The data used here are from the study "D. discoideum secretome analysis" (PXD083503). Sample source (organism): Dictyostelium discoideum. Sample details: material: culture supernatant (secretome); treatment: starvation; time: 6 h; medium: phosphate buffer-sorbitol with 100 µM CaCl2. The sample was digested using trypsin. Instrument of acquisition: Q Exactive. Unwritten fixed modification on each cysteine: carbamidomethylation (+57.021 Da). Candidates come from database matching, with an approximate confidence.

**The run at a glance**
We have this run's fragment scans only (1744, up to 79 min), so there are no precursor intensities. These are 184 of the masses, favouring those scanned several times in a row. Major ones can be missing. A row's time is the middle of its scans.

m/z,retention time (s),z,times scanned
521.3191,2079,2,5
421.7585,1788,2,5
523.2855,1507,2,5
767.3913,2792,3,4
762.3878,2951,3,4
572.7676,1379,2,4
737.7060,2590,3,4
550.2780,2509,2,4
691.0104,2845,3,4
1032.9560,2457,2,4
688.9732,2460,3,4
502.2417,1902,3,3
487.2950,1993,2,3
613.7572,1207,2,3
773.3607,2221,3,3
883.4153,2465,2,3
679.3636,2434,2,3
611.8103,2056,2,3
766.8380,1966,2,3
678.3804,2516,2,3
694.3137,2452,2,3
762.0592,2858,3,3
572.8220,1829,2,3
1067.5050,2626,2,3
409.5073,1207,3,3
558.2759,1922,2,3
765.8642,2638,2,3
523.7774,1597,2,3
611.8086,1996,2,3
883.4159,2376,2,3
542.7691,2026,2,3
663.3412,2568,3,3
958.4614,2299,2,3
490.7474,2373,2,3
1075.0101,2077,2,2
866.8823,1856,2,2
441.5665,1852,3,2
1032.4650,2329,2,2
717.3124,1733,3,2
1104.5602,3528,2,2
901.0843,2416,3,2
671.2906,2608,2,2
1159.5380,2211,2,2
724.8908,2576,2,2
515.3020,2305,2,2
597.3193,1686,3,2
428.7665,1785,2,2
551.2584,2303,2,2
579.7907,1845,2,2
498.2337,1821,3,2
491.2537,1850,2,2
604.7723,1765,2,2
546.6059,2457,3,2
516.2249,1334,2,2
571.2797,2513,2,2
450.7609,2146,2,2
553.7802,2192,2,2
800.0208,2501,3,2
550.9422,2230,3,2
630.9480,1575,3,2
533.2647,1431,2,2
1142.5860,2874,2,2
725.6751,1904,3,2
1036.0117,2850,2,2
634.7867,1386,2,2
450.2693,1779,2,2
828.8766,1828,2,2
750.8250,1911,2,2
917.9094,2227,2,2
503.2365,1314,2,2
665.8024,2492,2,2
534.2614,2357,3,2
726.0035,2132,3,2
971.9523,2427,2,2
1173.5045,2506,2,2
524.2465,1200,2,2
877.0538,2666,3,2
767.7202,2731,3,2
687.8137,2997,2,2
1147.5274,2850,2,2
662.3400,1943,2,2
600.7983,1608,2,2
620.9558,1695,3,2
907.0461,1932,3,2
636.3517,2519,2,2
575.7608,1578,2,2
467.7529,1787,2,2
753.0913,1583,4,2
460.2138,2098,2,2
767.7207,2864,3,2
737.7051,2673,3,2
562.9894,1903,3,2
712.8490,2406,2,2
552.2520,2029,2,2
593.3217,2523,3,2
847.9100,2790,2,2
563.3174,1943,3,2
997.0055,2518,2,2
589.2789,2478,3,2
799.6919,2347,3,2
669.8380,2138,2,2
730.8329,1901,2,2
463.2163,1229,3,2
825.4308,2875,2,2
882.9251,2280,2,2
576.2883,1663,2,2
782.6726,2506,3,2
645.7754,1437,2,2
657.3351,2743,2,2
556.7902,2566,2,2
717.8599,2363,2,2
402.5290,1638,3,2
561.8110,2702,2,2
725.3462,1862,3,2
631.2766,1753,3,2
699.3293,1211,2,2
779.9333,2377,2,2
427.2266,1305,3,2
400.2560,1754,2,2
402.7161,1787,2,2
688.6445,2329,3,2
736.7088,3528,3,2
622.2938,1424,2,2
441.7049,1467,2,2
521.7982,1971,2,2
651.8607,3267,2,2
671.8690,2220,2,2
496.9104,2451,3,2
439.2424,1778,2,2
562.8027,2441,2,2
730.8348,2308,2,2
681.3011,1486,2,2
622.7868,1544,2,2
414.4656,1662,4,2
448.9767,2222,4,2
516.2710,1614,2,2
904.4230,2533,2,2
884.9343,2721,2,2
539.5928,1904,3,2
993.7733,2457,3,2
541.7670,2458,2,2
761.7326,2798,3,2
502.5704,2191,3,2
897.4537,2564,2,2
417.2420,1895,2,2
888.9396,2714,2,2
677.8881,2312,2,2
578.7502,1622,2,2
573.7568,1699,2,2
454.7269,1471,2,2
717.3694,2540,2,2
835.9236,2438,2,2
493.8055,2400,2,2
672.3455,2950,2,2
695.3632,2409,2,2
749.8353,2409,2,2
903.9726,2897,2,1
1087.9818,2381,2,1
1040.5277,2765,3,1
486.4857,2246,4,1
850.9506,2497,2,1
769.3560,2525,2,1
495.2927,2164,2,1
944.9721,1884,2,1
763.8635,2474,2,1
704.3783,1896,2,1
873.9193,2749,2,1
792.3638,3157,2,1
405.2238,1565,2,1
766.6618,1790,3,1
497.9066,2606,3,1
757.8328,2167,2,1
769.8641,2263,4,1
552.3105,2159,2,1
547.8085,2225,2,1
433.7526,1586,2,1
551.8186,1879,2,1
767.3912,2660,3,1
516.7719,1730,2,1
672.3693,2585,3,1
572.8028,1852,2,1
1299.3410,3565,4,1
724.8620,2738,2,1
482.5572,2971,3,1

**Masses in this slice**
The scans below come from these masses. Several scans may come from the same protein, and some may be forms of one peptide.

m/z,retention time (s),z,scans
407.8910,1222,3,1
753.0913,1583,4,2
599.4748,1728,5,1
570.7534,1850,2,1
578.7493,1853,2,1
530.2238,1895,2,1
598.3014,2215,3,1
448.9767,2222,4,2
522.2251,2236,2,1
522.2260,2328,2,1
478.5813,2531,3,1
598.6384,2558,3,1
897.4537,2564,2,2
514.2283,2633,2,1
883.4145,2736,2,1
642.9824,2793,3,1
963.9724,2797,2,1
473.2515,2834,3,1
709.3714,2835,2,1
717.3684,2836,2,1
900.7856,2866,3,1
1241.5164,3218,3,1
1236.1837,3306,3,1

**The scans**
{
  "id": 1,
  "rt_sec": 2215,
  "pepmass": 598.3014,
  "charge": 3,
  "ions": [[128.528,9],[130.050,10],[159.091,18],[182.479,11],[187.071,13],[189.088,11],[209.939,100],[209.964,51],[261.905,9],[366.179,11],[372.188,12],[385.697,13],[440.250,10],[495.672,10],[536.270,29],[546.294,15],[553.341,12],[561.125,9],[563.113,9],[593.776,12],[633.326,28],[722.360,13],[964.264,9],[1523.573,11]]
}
Peak labels:
* 536.270 = y10^2+
* 633.326 = y6
* 159.091 = imm. W
* 546.294 = y5
* 722.360 = b6
* 385.697 = y7^2+
* 593.776 = y11^2+
* 372.188 = int ATQA
Proposed peptides:
- IGWHIDPFGHSATQAR (prob. 0.90)

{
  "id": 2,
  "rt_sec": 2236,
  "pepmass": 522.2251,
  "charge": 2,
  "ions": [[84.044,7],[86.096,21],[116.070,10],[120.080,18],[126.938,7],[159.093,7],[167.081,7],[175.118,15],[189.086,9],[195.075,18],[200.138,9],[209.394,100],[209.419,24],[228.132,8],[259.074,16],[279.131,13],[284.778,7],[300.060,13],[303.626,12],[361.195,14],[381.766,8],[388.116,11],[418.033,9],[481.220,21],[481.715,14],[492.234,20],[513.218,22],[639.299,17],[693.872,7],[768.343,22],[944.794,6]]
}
Peak labels:
* 768.343 = y5
* 513.218 = p-H2O^2+
* 492.234 = y3
* 120.080 = imm. F
* 639.299 = y4
* 259.074 = b2-NH3
* 175.118 = y1
* 361.195 = y2
* 388.116 = b3-NH3
* 159.093 = imm. W
* 84.044 = imm. E-H2O
Proposed peptides:
- QM(+15.99)EFMWR (prob. 0.99)

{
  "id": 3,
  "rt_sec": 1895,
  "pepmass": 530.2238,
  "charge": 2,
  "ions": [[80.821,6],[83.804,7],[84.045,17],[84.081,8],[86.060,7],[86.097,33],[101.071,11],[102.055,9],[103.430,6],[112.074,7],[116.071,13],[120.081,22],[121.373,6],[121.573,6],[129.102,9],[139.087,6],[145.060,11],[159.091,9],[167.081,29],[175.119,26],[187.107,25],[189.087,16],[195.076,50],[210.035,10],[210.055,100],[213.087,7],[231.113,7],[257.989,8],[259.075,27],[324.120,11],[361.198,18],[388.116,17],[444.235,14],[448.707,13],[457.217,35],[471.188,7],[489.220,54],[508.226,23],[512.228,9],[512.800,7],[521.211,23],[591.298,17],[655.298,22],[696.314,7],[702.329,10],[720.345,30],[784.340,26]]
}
Relative to scan 2, this peptide measures about 16.00 Da heavier. Recurring here: that scan's y1 and y2. Shifted by that mass: that scan's y3 to 508.226, y4 to 655.298, y5 to 784.340.
Peak labels:
* 720.345 = y5-CH4SO
* 259.075 = b2-NH3
* 175.119 = y1
* 784.340 = y5
* 508.226 = y3
* 521.211 = p-H2O^2+
* 655.298 = y4
* 120.081 = imm. F
* 361.198 = y2
* 591.298 = y4-CH4SO
* 84.045 = imm. E-H2O
* 388.116 = b3-NH3
* 444.235 = y3-CH4SO
* 101.071 = a1
* 102.055 = imm. E
* 159.091 = imm. W
Proposed peptides:
- QM(+15.99)EFM(+15.99)WR (prob. 0.99)

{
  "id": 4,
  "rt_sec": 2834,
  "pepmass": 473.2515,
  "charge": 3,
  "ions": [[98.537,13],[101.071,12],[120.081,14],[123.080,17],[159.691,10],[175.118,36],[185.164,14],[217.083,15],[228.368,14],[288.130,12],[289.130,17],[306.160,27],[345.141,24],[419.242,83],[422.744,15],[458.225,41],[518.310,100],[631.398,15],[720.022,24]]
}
Peak labels:
* 518.310 = y4
* 419.242 = y3
* 458.225 = b4
* 175.118 = y1
* 306.160 = y2
* 345.141 = b3
* 289.130 = y2-NH3
* 631.398 = y5
* 217.083 = b2
* 101.071 = imm. Q
Proposed peptides:
- SEQLVDDIVIMR (prob. 0.99)

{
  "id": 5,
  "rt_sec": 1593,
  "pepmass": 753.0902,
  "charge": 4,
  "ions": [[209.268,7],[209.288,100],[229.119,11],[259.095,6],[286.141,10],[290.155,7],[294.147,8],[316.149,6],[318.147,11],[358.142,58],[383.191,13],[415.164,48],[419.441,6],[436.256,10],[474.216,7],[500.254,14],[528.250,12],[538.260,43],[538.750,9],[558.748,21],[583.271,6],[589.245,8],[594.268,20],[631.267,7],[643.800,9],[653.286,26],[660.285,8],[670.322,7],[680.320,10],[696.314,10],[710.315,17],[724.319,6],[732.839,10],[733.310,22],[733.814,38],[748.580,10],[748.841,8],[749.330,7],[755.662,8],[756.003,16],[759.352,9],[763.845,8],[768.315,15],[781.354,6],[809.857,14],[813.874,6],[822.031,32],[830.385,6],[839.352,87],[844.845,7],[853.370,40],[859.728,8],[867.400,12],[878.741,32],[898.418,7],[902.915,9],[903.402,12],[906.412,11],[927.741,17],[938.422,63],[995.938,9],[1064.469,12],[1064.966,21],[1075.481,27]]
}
Peak labels:
* 839.352 = y7
* 938.422 = y8
* 358.142 = b3-H2O
* 415.164 = b4-H2O
* 538.260 = y4
* 853.370 = y15^2+
* 878.741 = y24^3+
* 822.031 = y22^3+
* 1075.481 = y9
* 653.286 = y5
* 558.748 = b10-H2O^2+
* 1064.966 = y19^2+ isotope
* 594.268 = b11-H2O^2+
* 927.741 = y25^3+
* 756.003 = y20^3+ isotope
* 768.315 = y6
* 809.857 = y14^2+
* 528.250 = b5-H2O
* 1064.469 = y19^2+
* 318.147 = y5-H2O^2+
* 229.119 = b2
* 696.314 = b13^2+
* 748.580 = p-H2O^4+
* 286.141 = int DAV
* 995.938 = y18^2+
* 643.800 = b12-H2O^2+
* 902.915 = y16^2+
* 748.841 = p-NH3^4+
* 859.728 = y23^3+
* 755.662 = y20^3+
* 844.845 = y15-NH3^2+
* 781.354 = y13^2+
Proposed peptides:
- EVM(+15.99)GIAQHHDAVSGTEQQHVADDYAER (prob. 0.99)

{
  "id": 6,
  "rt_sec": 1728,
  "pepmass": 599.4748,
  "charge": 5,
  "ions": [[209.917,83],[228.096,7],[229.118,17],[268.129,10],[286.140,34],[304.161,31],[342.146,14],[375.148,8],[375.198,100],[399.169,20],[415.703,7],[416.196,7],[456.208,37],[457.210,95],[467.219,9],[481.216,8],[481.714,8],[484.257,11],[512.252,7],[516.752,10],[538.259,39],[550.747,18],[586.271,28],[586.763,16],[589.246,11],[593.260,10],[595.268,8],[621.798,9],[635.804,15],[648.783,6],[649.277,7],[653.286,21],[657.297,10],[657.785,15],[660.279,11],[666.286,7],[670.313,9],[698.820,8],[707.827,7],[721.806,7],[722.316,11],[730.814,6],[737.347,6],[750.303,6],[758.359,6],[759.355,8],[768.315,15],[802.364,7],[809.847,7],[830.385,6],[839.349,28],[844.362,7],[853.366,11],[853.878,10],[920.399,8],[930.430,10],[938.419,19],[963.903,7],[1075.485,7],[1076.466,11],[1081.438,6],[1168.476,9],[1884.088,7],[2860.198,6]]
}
Against scan 5, this peptide measures about 15.99 Da lighter. Recurring here: scan 5's y4, y5, y6, y7, y8, y9, y14^2+ and y15^2+.
Peak labels:
* 375.198 = y3
* 538.259 = y4
* 286.140 = int DAV
* 304.161 = y2
* 586.271 = b11-H2O^2+
* 839.349 = y7
* 653.286 = y5
* 399.169 = b4-H2O
* 938.419 = y8
* 550.747 = b10-H2O^2+
* 229.118 = b2
* 586.763 = b11-NH3^2+
* 768.315 = y6
* 635.804 = b12-H2O^2+
* 657.785 = y11-NH3^2+
* 342.146 = b3-H2O
* 853.366 = y15^2+
* 722.316 = y12-NH3^2+
* 657.297 = y11-H2O^2+
* 593.260 = y10-H2O^2+
* 595.268 = b11^2+
* 375.148 = int SGTE
* 920.399 = y8-H2O
* 1075.485 = y9
* 512.252 = b5-H2O
* 809.847 = y14^2+
* 844.362 = y15-H2O^2+
* 721.806 = y12-H2O^2+
* 707.827 = b14-H2O^2+
* 750.303 = y6-H2O
* 730.814 = y12^2+
* 758.359 = b15-H2O^2+
Proposed peptides:
- EVMGIAQHHDAVSGTEQQHVADDYAER (prob. 0.99)

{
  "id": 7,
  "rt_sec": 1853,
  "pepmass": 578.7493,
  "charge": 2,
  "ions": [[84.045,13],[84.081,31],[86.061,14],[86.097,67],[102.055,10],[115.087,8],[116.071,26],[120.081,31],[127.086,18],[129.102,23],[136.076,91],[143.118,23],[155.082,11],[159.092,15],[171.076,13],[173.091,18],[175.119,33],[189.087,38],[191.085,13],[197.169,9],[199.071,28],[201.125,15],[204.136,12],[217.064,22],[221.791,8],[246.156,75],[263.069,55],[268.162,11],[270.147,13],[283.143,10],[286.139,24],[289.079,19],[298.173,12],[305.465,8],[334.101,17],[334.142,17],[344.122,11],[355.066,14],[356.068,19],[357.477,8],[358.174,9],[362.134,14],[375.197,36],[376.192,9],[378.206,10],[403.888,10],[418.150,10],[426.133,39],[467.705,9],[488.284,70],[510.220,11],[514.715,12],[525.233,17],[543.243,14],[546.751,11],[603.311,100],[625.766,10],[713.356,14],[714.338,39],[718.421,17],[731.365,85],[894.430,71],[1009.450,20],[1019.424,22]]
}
Peak labels:
* 603.311 = y5
* 136.076 = imm. Y
* 731.365 = y6
* 246.156 = y2
* 894.430 = y7
* 488.284 = y4
* 86.097 = imm. L/I
* 263.069 = b2
* 426.133 = b3
* 714.338 = y6-NH3
* 375.197 = y3
* 175.119 = y1
* 199.071 = b2-CH4SO
* 1009.450 = y8
* 362.134 = b3-CH4SO
* 713.356 = y6-H2O
* 84.045 = imm. E-H2O
* 546.751 = p-CH4SO^2+
* 102.055 = imm. E
* 358.174 = y3-NH3
Proposed peptides:
- M(+15.99)DYQDIEAR (prob. 0.99)

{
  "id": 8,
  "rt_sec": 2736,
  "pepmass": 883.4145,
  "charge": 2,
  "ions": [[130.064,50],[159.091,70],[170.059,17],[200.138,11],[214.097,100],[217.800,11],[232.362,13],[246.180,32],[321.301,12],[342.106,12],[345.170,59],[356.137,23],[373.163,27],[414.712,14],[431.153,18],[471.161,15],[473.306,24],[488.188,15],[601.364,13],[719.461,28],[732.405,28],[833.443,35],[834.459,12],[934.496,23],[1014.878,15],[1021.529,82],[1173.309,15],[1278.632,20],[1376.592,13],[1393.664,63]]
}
Peak labels:
* 1021.529 = y9
* 159.091 = imm. W
* 1393.664 = y12
* 345.170 = a2
* 833.443 = y7
* 246.180 = y2
* 732.405 = y6
* 373.163 = b2
* 473.306 = y4
* 934.496 = y8
* 1278.632 = y11
* 431.153 = int WDE
* 488.188 = b3
* 601.364 = y5
Proposed peptides:
- WWDEQSTTMQNIVK (prob. 0.99)

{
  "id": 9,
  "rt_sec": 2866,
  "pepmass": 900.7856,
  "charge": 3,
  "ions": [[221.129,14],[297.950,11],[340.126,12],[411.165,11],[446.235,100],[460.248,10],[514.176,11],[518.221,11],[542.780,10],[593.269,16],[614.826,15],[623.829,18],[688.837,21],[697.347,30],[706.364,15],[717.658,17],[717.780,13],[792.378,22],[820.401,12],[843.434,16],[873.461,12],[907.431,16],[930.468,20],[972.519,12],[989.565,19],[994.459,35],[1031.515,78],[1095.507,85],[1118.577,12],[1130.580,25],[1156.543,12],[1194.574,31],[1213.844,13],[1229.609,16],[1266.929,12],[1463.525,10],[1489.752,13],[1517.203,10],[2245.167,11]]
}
Peak labels:
* 446.235 = y4
* 1095.507 = y10
* 1031.515 = y10-CH4SO
* 994.459 = y9
* 1194.574 = y11
* 697.347 = b12^2+
* 1130.580 = y11-CH4SO
* 688.837 = b12-NH3^2+
* 930.468 = y9-CH4SO
* 623.829 = b11^2+
* 593.269 = y5
* 843.434 = y8-CH4SO
* 907.431 = y8
* 614.826 = b11-H2O^2+
* 1489.752 = b13-NH3
* 340.126 = b3-NH3
* 820.401 = y7
* 972.519 = b9-NH3
* 873.461 = b8-NH3
* 411.165 = b4-NH3
Proposed peptides:
- QNNALLHVVEQM(+15.99)LVTSSNLM(+15.99)PSSR (prob. 0.99)

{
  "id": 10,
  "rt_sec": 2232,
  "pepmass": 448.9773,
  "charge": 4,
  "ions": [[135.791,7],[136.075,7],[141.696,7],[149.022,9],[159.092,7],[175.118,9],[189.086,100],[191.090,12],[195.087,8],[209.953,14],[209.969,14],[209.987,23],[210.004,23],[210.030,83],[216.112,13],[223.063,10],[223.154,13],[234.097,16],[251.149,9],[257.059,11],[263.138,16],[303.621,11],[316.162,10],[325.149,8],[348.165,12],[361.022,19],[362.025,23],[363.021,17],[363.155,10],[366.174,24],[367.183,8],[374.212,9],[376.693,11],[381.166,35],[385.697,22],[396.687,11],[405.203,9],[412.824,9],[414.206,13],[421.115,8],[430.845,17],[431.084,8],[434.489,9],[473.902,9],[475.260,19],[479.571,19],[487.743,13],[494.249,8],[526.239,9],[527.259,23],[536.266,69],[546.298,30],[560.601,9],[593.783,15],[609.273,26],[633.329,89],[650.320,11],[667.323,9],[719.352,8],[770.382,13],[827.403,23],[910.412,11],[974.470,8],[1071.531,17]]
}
The same neutral mass as scan 1, at another charge and at about the same time. Shared peaks include scan 1's y5, y6, y7^2+, y10^2+ and y11^2+.
Peak labels:
* 633.329 = y6
* 536.266 = y10^2+
* 381.166 = int GWH
* 546.298 = y5
* 366.174 = int HID
* 527.259 = y10-H2O^2+
* 827.403 = y8
* 385.697 = y7^2+
* 475.260 = y4
* 479.571 = y13^3+
* 1071.531 = y10
* 593.783 = y11^2+
* 487.743 = y9^2+
* 414.206 = y8^2+
* 770.382 = y7
* 376.693 = y7-H2O^2+
* 650.320 = y12^2+
* 560.601 = y15^3+
* 405.203 = y8-H2O^2+
* 374.212 = y3
* 175.118 = y1
* 473.902 = b13^3+
* 526.239 = int PFGHS
* 494.249 = b4
* 974.470 = y9
* 159.092 = imm. W
Proposed peptides:
- IGWHIDPFGHSATQAR (prob. 0.99)

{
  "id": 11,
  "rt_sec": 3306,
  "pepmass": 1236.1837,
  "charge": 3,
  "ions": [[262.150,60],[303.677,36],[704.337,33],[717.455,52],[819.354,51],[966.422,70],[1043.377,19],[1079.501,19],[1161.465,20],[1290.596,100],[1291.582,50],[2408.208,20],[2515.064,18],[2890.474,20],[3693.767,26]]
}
Peak labels:
* 1290.596 = y11
* 966.422 = y8
* 262.150 = y2
* 819.354 = y7
* 704.337 = y6
* 1079.501 = y9
* 1043.377 = b9
Proposed peptides:
- AMYCTPDGFNFEQGDDPIQDDPNLFDNNVDSR (prob. 0.60)

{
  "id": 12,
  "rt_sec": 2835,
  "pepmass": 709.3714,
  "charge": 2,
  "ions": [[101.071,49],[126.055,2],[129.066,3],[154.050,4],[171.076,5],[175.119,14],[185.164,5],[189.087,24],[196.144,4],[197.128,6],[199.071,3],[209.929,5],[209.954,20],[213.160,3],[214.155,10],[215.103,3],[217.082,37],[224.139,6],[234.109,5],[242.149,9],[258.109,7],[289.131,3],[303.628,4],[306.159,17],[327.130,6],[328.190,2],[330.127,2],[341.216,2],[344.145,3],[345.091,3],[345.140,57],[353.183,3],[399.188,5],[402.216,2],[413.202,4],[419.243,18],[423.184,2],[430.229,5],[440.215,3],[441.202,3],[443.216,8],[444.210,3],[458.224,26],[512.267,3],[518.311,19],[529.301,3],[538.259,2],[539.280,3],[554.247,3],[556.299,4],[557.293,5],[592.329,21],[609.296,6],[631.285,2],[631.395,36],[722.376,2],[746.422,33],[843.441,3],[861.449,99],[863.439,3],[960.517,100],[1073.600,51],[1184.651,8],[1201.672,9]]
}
The same neutral mass as scan 4, in a different charge state and at about the same time. Recurring here: that scan's b2, b3, b4, y1, y2, y3, y4 and y5.
Peak labels:
* 960.517 = y8
* 861.449 = y7
* 345.140 = b3
* 1073.600 = y9
* 101.071 = imm. Q
* 217.082 = b2
* 631.395 = y5
* 746.422 = y6
* 458.224 = b4
* 189.087 = a2
* 592.329 = y10-H2O^2+
* 518.311 = y4
* 419.243 = y3
* 306.159 = y2
* 175.119 = y1
* 214.155 = int QL-CO
* 242.149 = int QL
* 443.216 = int LVDD
* 258.109 = int EQ
* 327.130 = b3-H2O
* 430.229 = a4
* 557.293 = b5
* 185.164 = int LV-CO
* 213.160 = int LV
* 539.280 = b5-H2O
* 344.145 = int DDI
* 440.215 = b4-H2O
* 529.301 = a5
* 215.103 = int VD
* 843.441 = y7-H2O
* 441.202 = b4-NH3
* 289.131 = y2-NH3
* 199.071 = b2-H2O
* 341.216 = int QLV
* 330.127 = int VDD
* 402.216 = y3-NH3
Proposed peptides:
- SEQLVDDIVIMR (prob. 0.99)

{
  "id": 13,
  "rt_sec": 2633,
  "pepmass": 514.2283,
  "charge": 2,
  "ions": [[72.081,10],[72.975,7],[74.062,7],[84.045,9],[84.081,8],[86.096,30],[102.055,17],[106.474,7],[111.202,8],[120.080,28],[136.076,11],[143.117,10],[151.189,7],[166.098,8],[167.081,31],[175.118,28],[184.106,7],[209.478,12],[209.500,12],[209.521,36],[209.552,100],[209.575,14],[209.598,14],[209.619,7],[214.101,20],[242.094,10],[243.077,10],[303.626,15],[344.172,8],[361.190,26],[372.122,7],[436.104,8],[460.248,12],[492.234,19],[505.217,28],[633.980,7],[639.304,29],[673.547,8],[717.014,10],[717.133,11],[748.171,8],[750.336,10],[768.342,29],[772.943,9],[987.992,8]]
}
Against scan 2, the neutral mass is about 15.99 Da lighter. Shared peaks include that scan's y1, y3, y4 and y5.
Peak labels:
* 639.304 = y4
* 768.342 = y5
* 175.118 = y1
* 505.217 = p-H2O^2+
* 120.080 = imm. F
* 492.234 = y3
* 102.055 = imm. E
* 243.077 = b2-NH3
* 242.094 = b2-H2O
* 750.336 = y5-H2O
* 84.045 = imm. E-H2O
* 344.172 = y2-NH3
* 372.122 = b3-NH3
Proposed peptides:
- QMEFMWR (prob. 0.98)

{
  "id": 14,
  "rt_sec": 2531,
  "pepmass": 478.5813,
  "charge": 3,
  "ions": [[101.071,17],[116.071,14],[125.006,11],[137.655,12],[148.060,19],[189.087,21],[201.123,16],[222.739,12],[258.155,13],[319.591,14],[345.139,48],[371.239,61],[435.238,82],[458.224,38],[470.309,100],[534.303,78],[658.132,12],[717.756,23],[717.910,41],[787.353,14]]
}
Compared with scan 4, the neutral mass is about 15.99 Da heavier. Shared peaks include that scan's b3 and b4. Moved by the same mass: that scan's y3 to 435.238, y4 to 534.303.
Peak labels:
* 470.309 = y4-CH4SO
* 435.238 = y3
* 534.303 = y4
* 371.239 = y3-CH4SO
* 345.139 = b3
* 458.224 = b4
* 189.087 = a2
* 101.071 = imm. Q
* 787.353 = b7
* 258.155 = y2-CH4SO
Proposed peptides:
- SEQLVDDIVIM(+15.99)R (prob. 0.90)

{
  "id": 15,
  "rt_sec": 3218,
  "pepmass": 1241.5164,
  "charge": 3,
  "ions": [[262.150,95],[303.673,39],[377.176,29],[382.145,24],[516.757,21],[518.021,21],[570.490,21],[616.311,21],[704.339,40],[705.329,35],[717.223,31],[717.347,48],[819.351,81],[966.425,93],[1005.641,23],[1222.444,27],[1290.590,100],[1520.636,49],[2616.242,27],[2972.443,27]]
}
Peak labels:
* 1290.590 = y11
* 262.150 = y2
* 966.425 = y8
* 819.351 = y7
* 1520.636 = y13
* 704.339 = y6
* 377.176 = y3
* 382.145 = b3
Proposed peptides:
- AM(+15.99)YCTPDGFNFEQGDDPIQDDPNLFDNNVDSR (prob. 0.90)

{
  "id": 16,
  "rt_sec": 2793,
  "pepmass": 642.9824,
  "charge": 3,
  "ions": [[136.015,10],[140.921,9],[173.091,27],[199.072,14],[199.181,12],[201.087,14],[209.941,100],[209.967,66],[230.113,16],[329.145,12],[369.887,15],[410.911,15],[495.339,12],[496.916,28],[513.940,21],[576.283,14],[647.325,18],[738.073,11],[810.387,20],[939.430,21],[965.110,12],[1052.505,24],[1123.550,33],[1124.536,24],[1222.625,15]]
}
Peak labels:
* 1123.550 = y9
* 173.091 = a2
* 1052.505 = y8
* 939.430 = y7
* 810.387 = y6
* 647.325 = y5
* 1222.625 = y10
* 201.087 = b2
* 576.283 = y4
* 329.145 = b3
Proposed peptides:
- AEQFTQVALEYATHYR (prob. 0.99)

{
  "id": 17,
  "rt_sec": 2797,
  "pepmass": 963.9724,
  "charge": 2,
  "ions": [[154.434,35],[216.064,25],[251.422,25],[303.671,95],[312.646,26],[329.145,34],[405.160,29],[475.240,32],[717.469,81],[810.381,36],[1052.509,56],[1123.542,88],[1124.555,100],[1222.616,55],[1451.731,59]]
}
The same neutral mass as scan 16, at another charge and at about the same time. Recurring here: scan 16's b3, y6, y8, y9 and y10.
Peak labels:
* 1123.542 = y9
* 1451.731 = y12
* 1052.509 = y8
* 1222.616 = y10
* 810.381 = y6
* 329.145 = b3
* 475.240 = y3
Proposed peptides:
- AEQFTQVALEYATHYR (prob. 0.90)

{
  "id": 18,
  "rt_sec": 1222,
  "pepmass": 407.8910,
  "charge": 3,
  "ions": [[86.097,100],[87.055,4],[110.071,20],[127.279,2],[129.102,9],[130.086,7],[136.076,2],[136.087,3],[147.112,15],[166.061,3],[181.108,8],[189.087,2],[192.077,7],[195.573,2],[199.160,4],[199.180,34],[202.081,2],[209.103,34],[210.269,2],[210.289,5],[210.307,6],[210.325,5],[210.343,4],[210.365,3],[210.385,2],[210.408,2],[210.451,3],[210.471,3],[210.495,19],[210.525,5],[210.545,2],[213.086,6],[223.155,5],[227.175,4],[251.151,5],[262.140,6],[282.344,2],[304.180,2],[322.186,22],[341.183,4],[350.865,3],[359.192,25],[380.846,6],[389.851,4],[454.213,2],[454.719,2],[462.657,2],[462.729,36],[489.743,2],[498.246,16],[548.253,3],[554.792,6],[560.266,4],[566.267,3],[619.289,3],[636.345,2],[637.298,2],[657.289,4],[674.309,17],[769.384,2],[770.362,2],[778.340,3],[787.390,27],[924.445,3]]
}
Peak labels:
* 86.097 = imm. L/I
* 462.729 = y8^2+
* 209.103 = int AH
* 199.180 = a2
* 787.390 = y7
* 359.192 = y3
* 322.186 = int IAH
* 110.071 = imm. H
* 674.309 = y6
* 498.246 = y9^2+
* 147.112 = y1
* 129.102 = y1-H2O
* 181.108 = int AH-CO
* 130.086 = y1-NH3
* 554.792 = y10^2+
* 262.140 = y2
* 213.086 = int PD
* 251.151 = int HI
* 223.155 = int HI-CO
* 560.266 = y5
* 341.183 = y3-H2O
* 227.175 = b2
* 87.055 = imm. N
* 924.445 = y8
* 769.384 = y7-H2O
* 454.719 = y8-NH3^2+ isotope
* 770.362 = y7-NH3
* 202.081 = int NS
* 454.213 = y8-NH3^2+
Proposed peptides:
- LIAHINSNPDK (prob. 0.99)

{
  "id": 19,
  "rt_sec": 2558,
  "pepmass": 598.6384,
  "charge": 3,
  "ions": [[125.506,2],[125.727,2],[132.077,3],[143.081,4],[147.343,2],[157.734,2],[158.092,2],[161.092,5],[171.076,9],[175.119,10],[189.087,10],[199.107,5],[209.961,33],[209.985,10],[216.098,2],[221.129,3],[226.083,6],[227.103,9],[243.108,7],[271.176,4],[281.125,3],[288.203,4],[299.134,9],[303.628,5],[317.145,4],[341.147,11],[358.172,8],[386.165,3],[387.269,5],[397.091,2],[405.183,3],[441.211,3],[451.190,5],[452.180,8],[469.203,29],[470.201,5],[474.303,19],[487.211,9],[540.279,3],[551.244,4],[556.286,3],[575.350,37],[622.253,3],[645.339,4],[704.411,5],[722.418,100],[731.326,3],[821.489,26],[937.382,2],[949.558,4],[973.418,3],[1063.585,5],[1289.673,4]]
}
Peak labels:
* 722.418 = y6
* 575.350 = y5
* 469.203 = int PENQ
* 821.489 = y7
* 474.303 = y4
* 341.147 = int PEN
* 189.087 = b2
* 175.119 = y1
* 299.134 = b3-H2O
* 227.103 = int PE
* 487.211 = b5-H2O
* 171.076 = b2-H2O
* 243.108 = int NQ
* 387.269 = y3
* 1063.585 = y9
* 704.411 = y6-H2O
* 161.092 = a2
* 199.107 = int TP
* 317.145 = b3
* 949.558 = y8
* 288.203 = y2
* 1289.673 = y11
* 271.176 = y2-NH3
* 645.339 = y11^2+
* 731.326 = b7
* 973.418 = b9
* 386.165 = b4-H2O
* 216.098 = int QS
* 158.092 = y1-NH3
Proposed peptides:
- STQSTPENQVFTSVLR (prob. 0.99)

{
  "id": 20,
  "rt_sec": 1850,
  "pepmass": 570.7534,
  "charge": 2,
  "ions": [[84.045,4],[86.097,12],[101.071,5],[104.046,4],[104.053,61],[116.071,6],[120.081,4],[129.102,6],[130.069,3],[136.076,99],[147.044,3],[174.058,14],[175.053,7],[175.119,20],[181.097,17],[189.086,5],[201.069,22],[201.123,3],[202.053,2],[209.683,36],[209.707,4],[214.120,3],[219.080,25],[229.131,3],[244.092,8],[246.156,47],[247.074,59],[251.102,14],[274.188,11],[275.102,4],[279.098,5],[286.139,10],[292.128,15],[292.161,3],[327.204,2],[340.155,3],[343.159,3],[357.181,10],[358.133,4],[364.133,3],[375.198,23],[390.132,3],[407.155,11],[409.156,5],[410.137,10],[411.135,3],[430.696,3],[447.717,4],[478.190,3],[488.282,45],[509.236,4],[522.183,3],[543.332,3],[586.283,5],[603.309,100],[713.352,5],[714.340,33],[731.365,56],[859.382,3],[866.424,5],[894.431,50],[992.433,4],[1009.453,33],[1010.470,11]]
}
Compared with scan 7, the neutral mass is about 15.99 Da lighter. Recurring here: scan 7's y1, y2, y3, y4, y5, y6, y7 and y8. Moved by the same mass: scan 7's b2 to 247.074, b3 to 410.137.
Peak labels:
* 603.309 = y5
* 136.076 = imm. Y
* 104.053 = imm. M
* 247.074 = b2
* 731.365 = y6
* 894.431 = y7
* 246.156 = y2
* 488.282 = y4
* 1009.453 = y8
* 714.340 = y6-NH3
* 219.080 = a2
* 375.198 = y3
* 175.119 = y1
* 292.128 = int YQ
* 251.102 = int DY-CO
* 86.097 = imm. L/I
* 407.155 = int DYQ
* 357.181 = y6-H2O^2+
* 410.137 = b3
* 244.092 = int QD
* 713.352 = y6-H2O
* 586.283 = y5-NH3
* 101.071 = imm. Q
* 279.098 = int DY
* 992.433 = y8-NH3
* 84.045 = imm. E-H2O
* 447.717 = y7^2+
* 229.131 = y2-NH3
* 522.183 = int DYQD
Proposed peptides:
- MDYQDIEAR (prob. 0.99)

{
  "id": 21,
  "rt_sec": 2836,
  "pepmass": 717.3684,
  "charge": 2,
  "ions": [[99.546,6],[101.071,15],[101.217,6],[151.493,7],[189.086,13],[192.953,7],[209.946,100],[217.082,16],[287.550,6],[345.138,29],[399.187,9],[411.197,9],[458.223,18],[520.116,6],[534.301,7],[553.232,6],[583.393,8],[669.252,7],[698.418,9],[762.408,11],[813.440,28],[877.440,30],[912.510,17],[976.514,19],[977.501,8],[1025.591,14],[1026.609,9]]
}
The same neutral mass as scan 14, at another charge, but 5 min later. Recurring here: scan 14's b3, b4 and y4.
Peak labels:
* 877.440 = y7
* 345.138 = b3
* 813.440 = y7-CH4SO
* 976.514 = y8
* 458.223 = b4
* 912.510 = y8-CH4SO
* 217.082 = b2
* 101.071 = imm. Q
* 1025.591 = y9-CH4SO
* 189.086 = a2
* 762.408 = y6
* 698.418 = y6-CH4SO
* 583.393 = y5-CH4SO
* 534.301 = y4
Proposed peptides:
- SEQLVDDIVIM(+15.99)R (prob. 0.99)

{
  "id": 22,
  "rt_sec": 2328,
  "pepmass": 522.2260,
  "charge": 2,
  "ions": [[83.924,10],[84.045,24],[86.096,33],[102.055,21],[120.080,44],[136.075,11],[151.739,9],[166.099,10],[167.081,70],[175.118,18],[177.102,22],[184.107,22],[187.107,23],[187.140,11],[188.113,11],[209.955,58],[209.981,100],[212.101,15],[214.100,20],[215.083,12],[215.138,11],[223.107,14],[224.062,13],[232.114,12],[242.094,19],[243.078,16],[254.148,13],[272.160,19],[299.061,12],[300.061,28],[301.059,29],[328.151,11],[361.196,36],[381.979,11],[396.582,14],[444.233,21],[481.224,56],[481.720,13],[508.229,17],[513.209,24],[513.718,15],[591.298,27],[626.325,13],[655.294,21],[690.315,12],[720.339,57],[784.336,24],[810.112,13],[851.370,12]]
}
Against scan 3, this peptide measures about 16.00 Da lighter. Recurring here: that scan's y1, y2, y3, y4 and y5.
Peak labels:
* 720.339 = y5-CH4SO
* 120.080 = imm. F
* 361.196 = y2
* 591.298 = y4-CH4SO
* 784.336 = y5
* 513.209 = p-H2O^2+
* 84.045 = imm. E-H2O
* 102.055 = imm. E
* 655.294 = y4
* 444.233 = y3-CH4SO
* 242.094 = b2-H2O
* 175.118 = y1
* 508.229 = y3
* 243.078 = b2-NH3
* 328.151 = y4^2+
Proposed peptides:
- QMEFM(+15.99)WR (prob. 0.99)

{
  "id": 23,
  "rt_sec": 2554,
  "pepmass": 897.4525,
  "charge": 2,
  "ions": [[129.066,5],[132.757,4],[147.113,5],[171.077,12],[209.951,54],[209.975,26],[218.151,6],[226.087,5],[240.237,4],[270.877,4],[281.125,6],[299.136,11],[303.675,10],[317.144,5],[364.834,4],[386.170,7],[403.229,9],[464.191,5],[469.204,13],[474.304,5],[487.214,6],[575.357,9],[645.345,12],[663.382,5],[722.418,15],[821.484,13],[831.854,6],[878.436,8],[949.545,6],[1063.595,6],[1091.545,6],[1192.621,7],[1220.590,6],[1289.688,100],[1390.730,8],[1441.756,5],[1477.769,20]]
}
Same neutral mass as scan 19, at another charge and at about the same time. Recurring here: that scan's y4, y5, y6, y7, y8, y9, y11 and y11^2+.
Peak labels:
* 1289.688 = y11
* 1477.769 = y13
* 722.418 = y6
* 469.204 = int PENQ
* 821.484 = y7
* 171.077 = b2-H2O
* 645.345 = y11^2+
* 299.136 = b3-H2O
* 575.357 = y5
* 1390.730 = y12
* 1192.621 = y10
* 386.170 = b4-H2O
* 487.214 = b5-H2O
* 949.545 = y8
* 1063.595 = y9
* 317.144 = b3
* 474.304 = y4
Proposed peptides:
- STQSTPENQVFTSVLR (prob. 0.99)

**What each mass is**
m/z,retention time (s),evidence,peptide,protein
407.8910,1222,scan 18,LIAHINSNPDK,manA
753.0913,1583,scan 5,EVM(+15.99)GIAQHHDAVSGTEQQHVADDYAER,manA
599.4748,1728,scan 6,EVMGIAQHHDAVSGTEQQHVADDYAER,manA
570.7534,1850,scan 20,MDYQDIEAR,manA
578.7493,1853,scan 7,M(+15.99)DYQDIEAR,manA
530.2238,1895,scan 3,QM(+15.99)EFM(+15.99)WR,manA
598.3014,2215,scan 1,IGWHIDPFGHSATQAR,manA
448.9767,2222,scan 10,IGWHIDPFGHSATQAR,manA
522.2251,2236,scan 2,QM(+15.99)EFMWR,manA
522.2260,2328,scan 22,QMEFM(+15.99)WR,manA
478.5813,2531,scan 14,SEQLVDDIVIM(+15.99)R,manA
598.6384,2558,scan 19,STQSTPENQVFTSVLR,manA
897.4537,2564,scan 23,STQSTPENQVFTSVLR,manA
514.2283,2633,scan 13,QMEFMWR,manA
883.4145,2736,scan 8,WWDEQSTTMQNIVK,manA
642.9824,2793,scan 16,AEQFTQVALEYATHYR,manA
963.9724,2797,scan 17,AEQFTQVALEYATHYR,manA
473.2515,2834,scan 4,SEQLVDDIVIMR,manA
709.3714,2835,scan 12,SEQLVDDIVIMR,manA
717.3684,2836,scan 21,SEQLVDDIVIM(+15.99)R,manA
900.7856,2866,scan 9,QNNALLHVVEQM(+15.99)LVTSSNLM(+15.99)PSSR,manA
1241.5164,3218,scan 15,AM(+15.99)YCTPDGFNFEQGDDPIQDDPNLFDNNVDSR,manA
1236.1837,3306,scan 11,AMYCTPDGFNFEQGDDPIQDDPNLFDNNVDSR (uncertain),"manA, if the peptide is right"

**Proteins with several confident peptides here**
- Scans 1, 2, 3, 4, 5, 6, 7, 8, 9, 10, 12, 13, 14, 15, 16, 17, 18, 19, 20, 21, 22 and 23: 11 peptides of Lysosomal alpha-mannosidase (manA, P34098). These scans cover residues 106-119, 168-183, 198-206, 211-281, 308-318 and 376-438 of its 1010 residues. Scan 11 may belong here too.